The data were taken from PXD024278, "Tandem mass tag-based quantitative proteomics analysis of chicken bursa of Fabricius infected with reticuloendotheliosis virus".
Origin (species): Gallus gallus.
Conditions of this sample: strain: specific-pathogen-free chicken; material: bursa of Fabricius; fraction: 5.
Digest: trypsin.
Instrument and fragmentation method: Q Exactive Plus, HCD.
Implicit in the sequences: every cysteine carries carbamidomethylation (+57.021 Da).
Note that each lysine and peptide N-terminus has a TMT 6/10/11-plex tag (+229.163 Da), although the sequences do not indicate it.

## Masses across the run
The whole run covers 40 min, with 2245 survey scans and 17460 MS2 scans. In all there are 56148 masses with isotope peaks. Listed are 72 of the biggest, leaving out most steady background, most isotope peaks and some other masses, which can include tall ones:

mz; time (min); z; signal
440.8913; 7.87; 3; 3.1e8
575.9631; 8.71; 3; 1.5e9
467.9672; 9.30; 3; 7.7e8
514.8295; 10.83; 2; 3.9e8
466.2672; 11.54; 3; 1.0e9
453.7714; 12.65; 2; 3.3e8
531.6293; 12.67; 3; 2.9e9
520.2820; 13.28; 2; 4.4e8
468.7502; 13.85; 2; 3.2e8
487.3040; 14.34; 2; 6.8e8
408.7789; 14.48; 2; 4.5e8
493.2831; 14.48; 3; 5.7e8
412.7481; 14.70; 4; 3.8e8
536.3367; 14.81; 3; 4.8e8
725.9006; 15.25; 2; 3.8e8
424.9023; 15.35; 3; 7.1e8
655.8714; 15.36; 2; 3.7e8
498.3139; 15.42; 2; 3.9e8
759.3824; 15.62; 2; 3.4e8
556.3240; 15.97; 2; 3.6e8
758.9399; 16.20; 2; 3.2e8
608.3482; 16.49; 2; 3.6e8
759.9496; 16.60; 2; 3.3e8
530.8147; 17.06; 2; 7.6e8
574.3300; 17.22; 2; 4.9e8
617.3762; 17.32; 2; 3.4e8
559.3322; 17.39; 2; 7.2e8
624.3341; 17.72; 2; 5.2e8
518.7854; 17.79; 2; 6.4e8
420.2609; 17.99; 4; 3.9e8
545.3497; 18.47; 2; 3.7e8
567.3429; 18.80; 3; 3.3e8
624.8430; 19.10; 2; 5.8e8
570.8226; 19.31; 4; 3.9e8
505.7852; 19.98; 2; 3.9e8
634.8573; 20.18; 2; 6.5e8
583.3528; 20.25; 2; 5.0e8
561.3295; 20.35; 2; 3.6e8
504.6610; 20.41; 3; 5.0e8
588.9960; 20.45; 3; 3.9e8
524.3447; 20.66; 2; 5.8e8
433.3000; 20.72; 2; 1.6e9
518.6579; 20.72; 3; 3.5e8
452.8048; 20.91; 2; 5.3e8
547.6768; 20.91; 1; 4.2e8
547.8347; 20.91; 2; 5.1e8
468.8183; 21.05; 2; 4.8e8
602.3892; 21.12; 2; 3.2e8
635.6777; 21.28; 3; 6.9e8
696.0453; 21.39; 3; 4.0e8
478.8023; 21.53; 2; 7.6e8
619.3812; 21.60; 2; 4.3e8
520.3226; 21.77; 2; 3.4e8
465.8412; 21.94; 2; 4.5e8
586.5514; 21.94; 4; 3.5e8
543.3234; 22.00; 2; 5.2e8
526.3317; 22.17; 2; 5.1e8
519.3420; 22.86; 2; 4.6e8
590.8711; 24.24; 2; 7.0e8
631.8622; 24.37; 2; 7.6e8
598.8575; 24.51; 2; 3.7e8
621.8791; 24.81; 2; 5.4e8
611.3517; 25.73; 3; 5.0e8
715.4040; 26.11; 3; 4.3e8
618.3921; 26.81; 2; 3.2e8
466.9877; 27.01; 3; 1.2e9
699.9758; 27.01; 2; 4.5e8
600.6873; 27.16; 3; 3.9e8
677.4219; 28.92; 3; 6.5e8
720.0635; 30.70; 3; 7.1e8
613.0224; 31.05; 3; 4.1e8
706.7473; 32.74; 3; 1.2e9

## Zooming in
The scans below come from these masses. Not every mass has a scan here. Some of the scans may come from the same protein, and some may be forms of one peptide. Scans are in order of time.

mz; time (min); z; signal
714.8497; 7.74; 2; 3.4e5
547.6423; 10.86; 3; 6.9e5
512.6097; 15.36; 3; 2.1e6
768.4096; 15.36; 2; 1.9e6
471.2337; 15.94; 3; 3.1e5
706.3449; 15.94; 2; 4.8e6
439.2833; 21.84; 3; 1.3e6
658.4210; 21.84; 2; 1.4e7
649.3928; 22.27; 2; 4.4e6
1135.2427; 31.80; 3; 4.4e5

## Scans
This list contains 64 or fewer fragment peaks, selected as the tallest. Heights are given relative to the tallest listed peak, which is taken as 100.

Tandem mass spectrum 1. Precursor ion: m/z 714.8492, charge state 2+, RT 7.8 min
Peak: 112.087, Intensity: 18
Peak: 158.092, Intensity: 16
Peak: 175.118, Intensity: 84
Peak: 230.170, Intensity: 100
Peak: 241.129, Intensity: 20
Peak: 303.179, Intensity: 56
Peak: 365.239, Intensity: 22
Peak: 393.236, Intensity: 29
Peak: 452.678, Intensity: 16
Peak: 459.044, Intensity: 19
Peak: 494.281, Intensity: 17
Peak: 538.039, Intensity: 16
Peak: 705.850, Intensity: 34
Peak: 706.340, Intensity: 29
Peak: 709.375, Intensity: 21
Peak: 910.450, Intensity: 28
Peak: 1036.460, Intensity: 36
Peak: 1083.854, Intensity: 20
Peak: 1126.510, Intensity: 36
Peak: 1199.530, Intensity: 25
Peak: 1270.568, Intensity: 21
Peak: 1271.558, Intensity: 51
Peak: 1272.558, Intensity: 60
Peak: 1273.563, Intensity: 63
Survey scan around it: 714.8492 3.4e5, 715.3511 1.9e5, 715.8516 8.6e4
Assignment: YTTNNSSEQR - very strong
From: Retinoic acid receptor alpha (RARA, Q90966)
Peaks accounted for: 112.087 is imm R-NH3; 158.092 is y1-NH3; 175.118 is y1; 230.170 is whole tag; 303.179 is y2; 365.239 is a1; 393.236 is b1; 494.281 is b2; 705.850 is parent-H2O^2; 706.340 is parent-NH3^2; 709.375 is b4; 910.450 is b6; 1036.460 is y9; 1126.510 is b8

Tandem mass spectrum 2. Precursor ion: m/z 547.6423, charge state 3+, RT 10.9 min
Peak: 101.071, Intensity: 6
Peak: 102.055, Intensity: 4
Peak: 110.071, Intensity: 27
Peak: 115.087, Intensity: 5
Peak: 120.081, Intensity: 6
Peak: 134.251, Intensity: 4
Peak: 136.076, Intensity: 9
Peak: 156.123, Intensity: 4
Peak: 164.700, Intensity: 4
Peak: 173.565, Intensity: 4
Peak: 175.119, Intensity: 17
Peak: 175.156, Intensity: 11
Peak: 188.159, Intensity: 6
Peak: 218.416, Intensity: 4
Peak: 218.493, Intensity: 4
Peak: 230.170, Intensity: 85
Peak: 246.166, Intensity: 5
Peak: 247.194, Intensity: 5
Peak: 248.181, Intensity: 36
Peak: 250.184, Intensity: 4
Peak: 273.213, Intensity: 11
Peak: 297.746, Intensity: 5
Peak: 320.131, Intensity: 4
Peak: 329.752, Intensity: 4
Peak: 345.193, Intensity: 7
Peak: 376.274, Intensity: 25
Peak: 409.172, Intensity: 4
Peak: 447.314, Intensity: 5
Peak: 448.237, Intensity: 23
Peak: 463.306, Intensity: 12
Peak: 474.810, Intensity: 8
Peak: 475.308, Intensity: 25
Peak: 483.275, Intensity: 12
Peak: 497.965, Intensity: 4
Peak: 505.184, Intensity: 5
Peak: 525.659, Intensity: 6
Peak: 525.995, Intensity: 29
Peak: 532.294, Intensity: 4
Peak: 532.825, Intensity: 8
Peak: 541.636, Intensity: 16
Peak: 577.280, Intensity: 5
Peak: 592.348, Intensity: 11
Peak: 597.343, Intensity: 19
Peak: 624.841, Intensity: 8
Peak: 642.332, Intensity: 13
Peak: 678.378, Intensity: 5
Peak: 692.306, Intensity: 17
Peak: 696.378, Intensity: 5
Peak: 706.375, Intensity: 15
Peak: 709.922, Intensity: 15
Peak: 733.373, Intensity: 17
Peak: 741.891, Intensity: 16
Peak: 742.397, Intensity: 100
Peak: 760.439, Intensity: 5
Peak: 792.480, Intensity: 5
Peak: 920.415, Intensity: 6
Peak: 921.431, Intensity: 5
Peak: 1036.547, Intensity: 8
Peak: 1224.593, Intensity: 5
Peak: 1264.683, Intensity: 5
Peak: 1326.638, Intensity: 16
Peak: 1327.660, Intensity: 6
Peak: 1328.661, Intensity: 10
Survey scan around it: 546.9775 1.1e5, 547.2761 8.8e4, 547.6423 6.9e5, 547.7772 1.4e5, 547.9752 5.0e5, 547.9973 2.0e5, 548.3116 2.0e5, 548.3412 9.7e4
Assignment: W[+31.9898]EDKESK - strong
From: Transcription factor ETV6 (ETV6, A0A8V0ZUM0)
Peaks accounted for: 102.055 is imm E; 230.170 is whole tag; 376.274 is y1; 448.237 is b1; 463.306 is y2; 475.308 is y4^2; 532.825 is y5^2; 541.636 is parent-H2O^3; 577.280 is b2; 592.348 is y3; 597.343 is y6^2; 692.306 is b3

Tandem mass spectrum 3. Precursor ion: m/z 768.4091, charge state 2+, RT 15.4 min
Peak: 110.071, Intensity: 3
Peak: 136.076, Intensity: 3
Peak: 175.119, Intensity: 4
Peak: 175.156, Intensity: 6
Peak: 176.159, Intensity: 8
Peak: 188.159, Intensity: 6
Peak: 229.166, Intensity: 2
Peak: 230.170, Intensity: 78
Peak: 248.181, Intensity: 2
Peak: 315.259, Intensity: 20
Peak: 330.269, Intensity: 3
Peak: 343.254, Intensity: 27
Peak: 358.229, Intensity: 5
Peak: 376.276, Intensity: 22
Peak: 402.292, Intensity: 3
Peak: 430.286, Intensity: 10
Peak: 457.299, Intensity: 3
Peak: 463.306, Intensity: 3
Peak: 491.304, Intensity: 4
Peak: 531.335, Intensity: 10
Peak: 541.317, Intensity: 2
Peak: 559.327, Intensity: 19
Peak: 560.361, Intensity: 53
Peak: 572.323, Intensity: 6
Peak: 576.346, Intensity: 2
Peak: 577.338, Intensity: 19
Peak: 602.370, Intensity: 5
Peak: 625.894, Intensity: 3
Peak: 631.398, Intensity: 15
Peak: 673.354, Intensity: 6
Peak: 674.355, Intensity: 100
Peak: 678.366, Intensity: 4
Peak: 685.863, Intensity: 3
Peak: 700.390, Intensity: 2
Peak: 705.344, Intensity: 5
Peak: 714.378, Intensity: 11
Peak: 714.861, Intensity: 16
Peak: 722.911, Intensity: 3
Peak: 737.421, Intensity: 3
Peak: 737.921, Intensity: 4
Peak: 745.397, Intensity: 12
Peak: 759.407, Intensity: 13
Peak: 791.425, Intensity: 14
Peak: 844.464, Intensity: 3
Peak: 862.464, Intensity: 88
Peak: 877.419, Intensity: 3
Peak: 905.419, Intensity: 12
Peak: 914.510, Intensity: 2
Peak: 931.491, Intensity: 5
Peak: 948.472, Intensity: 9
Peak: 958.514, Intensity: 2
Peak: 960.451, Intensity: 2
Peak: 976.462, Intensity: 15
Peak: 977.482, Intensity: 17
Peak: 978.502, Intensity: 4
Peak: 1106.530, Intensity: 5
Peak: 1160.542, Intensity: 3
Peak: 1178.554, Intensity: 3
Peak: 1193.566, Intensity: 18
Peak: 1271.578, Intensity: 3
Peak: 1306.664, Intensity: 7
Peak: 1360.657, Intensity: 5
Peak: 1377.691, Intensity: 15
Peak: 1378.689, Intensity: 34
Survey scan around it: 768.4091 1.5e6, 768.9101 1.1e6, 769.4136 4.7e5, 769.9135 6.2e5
Assignment: LSEN[+0.9840]ACAPSK - very strong
From: Deoxyuridine 5'-triphosphate nucleotidohydrolase (DUT, A0A1L1RUW7)
Peaks accounted for: 230.170 is whole tag; 315.259 is a1; 343.254 is b1; 376.276 is y1; 402.292 is a2; 430.286 is b2; 463.306 is y2; 531.335 is a3; 541.317 is b3-H2O; 559.327 is b3; 560.361 is y3; 631.398 is y4; 674.355 is b4; 745.397 is b5; 759.407 is parent-H2O^2; 791.425 is y5; 844.464 is y6-H2O; 862.464 is y6; 905.419 is b6; 976.462 is b7; 977.482 is y7; 1106.530 is y8; 1160.542 is b9; 1193.566 is y9

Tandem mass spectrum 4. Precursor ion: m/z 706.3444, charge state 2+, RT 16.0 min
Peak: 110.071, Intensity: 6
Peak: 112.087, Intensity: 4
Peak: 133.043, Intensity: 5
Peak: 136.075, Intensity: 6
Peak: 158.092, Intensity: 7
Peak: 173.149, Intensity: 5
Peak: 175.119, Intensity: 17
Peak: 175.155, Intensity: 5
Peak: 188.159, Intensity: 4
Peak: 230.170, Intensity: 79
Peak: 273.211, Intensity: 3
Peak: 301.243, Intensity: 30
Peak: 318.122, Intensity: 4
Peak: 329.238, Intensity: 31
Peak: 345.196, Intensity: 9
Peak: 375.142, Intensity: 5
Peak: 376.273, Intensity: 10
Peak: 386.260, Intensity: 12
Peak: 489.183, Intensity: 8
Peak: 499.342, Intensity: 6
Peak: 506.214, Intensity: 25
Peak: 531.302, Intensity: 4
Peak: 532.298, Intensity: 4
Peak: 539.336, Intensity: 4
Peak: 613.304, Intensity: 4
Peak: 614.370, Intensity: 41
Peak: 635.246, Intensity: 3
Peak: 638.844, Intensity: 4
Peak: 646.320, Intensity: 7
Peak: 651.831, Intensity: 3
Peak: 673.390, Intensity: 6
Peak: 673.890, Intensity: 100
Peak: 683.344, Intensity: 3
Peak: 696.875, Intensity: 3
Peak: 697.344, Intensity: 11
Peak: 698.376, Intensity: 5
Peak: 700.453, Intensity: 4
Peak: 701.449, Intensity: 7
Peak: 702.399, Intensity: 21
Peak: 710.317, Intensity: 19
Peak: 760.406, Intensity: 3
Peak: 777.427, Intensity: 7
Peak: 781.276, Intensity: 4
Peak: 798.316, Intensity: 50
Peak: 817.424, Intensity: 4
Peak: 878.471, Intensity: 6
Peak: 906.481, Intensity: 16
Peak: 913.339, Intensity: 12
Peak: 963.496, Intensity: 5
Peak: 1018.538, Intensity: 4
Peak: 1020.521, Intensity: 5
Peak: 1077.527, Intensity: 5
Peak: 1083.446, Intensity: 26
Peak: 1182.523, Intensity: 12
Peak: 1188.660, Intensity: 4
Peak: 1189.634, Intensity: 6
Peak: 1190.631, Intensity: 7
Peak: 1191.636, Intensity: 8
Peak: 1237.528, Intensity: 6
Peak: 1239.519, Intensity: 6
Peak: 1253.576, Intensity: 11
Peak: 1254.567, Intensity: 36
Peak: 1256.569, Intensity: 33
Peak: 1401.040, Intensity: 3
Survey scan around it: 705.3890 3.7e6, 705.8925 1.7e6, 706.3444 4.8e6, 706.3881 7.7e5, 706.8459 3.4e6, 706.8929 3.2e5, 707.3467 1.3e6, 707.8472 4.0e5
Assignment: VGIDYEGGGCR - very strong
From: Procollagen-lysine,2-oxoglutarate 5-dioxygenase 1 (PLOD1, P24802)
Peaks accounted for: 112.087 is imm R-NH3; 133.043 is imm C(cam); 136.075 is imm Y; 158.092 is y1-NH3; 175.119 is y1; 230.170 is whole tag; 301.243 is a1; 318.122 is y2-NH3; 329.238 is b1; 375.142 is y3-NH3; 386.260 is b2; 489.183 is y5-NH3; 499.342 is b3; 506.214 is y5; 614.370 is b4; 635.246 is y6; 697.344 is parent-H2O^2; 777.427 is b5; 798.316 is y7; 906.481 is b6; 913.339 is y8; 963.496 is b7; 1020.521 is b8; 1077.527 is b9; 1083.446 is y10

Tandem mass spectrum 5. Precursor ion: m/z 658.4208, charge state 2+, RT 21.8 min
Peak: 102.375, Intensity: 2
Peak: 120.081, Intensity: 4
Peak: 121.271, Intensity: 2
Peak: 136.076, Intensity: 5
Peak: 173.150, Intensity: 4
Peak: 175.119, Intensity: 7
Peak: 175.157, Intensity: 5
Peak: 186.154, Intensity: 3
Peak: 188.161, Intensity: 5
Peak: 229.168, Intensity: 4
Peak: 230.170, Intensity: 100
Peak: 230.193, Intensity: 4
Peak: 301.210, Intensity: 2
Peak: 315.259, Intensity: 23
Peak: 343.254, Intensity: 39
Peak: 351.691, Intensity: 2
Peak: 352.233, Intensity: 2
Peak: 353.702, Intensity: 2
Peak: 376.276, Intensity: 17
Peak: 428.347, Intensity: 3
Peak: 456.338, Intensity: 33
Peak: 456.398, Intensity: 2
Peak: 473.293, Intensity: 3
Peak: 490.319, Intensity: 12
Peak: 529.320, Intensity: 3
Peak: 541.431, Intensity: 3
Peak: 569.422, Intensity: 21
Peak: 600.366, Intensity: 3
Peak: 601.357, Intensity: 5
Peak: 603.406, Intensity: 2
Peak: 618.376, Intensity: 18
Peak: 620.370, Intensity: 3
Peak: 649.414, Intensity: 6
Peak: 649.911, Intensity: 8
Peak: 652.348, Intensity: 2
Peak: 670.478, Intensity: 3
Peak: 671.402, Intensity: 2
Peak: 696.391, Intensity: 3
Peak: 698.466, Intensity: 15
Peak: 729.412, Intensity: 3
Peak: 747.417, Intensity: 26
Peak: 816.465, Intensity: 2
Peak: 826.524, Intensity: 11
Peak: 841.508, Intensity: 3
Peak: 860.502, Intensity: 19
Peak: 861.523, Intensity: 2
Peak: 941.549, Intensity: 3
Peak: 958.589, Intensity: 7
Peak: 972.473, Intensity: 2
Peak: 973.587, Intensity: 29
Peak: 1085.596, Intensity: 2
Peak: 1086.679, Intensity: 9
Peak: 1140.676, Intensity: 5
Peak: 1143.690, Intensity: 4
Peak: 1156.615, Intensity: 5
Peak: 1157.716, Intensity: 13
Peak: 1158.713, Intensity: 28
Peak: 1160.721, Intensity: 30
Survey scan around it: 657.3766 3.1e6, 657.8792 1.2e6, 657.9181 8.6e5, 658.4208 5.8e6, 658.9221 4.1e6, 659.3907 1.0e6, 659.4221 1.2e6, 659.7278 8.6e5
Assignment: ILIEQNK - very strong
From: Procollagen-lysine,2-oxoglutarate 5-dioxygenase 1 (PLOD1, P24802)
Peaks accounted for: 230.170 is whole tag; 315.259 is a1; 343.254 is b1; 376.276 is y1; 428.347 is a2; 456.338 is b2; 473.293 is y2-NH3; 490.319 is y2; 541.431 is a3; 569.422 is b3; 600.366 is y3-H2O; 618.376 is y3; 649.414 is parent-H2O^2; 649.911 is parent-NH3^2; 698.466 is b4; 729.412 is y4-H2O; 747.417 is y4; 826.524 is b5; 860.502 is y5; 973.587 is y6

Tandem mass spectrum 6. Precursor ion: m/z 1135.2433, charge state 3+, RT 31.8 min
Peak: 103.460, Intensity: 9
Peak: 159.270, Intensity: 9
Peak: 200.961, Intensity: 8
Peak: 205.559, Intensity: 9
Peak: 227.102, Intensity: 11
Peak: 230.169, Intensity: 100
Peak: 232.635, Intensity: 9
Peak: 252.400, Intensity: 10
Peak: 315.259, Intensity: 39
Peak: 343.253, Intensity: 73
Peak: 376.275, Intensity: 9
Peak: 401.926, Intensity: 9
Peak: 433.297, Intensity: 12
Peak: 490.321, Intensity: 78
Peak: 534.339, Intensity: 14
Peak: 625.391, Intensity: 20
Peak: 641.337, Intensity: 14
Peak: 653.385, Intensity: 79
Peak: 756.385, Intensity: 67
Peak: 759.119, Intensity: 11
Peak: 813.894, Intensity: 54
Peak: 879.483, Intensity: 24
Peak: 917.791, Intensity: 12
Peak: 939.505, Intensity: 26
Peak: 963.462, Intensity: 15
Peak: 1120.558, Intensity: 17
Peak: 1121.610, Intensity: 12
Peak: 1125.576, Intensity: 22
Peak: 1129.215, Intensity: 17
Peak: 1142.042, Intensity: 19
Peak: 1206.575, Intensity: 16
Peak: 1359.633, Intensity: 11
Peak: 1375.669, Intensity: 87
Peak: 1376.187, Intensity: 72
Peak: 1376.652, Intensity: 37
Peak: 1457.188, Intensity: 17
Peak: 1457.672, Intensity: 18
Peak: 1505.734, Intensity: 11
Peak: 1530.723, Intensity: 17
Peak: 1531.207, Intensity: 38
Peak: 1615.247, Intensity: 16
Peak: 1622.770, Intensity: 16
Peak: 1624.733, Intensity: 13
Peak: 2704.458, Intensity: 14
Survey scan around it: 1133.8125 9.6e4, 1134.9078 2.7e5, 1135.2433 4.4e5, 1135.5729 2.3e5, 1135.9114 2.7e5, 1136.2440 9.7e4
Assignment: IFYPELEEVQALDDTERGEGGFGSTGK at M+1 - very strong
From: Deoxyuridine 5'-triphosphate nucleotidohydrolase (DUT, A0A1L1RUW7)
Peaks accounted for: 227.102 is int(PE); 230.169 is whole tag; 315.259 is a1; 343.253 is b1; 376.275 is y1; 433.297 is y2; 490.321 is b2; 534.339 is y3; 625.391 is a3; 641.337 is y11^2; 653.385 is b3; 756.385 is y13^2; 813.894 is y14^2; 879.483 is b5; 939.505 is y8; 963.462 is y17^2; 1121.610 is b7; 1125.576 is y10; 1129.215 is parent-NH3^3; 1375.669 is y24^2; 1457.188 is y25^2; 1505.734 is b26-NH3^2; 1530.723 is y26^2

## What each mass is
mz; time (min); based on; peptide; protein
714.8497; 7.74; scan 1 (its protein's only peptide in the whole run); YTTNNSSEQR; RARA (rests on one peptide)
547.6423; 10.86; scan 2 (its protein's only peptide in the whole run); W[+31.9898]EDKESK; ETV6 (rests on one peptide)
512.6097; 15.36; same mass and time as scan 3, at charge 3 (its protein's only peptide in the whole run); LSEN[+0.9840]ACAPSK; DUT (rests on one peptide)
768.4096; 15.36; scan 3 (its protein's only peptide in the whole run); LSEN[+0.9840]ACAPSK; DUT (rests on one peptide)
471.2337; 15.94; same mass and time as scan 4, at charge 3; VGIDYEGGGCR; PLOD1
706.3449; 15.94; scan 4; VGIDYEGGGCR; PLOD1
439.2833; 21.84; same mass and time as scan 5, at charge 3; ILIEQNK; PLOD1
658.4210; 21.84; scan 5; ILIEQNK; PLOD1
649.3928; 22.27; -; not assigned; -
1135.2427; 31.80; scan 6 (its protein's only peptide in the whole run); IFYPELEEVQALDDTERGEGGFGSTGK at M+1; DUT (rests on one peptide)

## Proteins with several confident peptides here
- Scans 3 and 6: 2 peptides of Deoxyuridine 5'-triphosphate nucleotidohydrolase (DUT, A0A1L1RUW7). These scans cover residues 54-63 and 160-186 of its 187 residues.
- Scans 4 and 5: 2 peptides of Procollagen-lysine,2-oxoglutarate 5-dioxygenase 1 (PLOD1, P24802). These scans cover residues 398-404 and 674-684 of its 730 residues.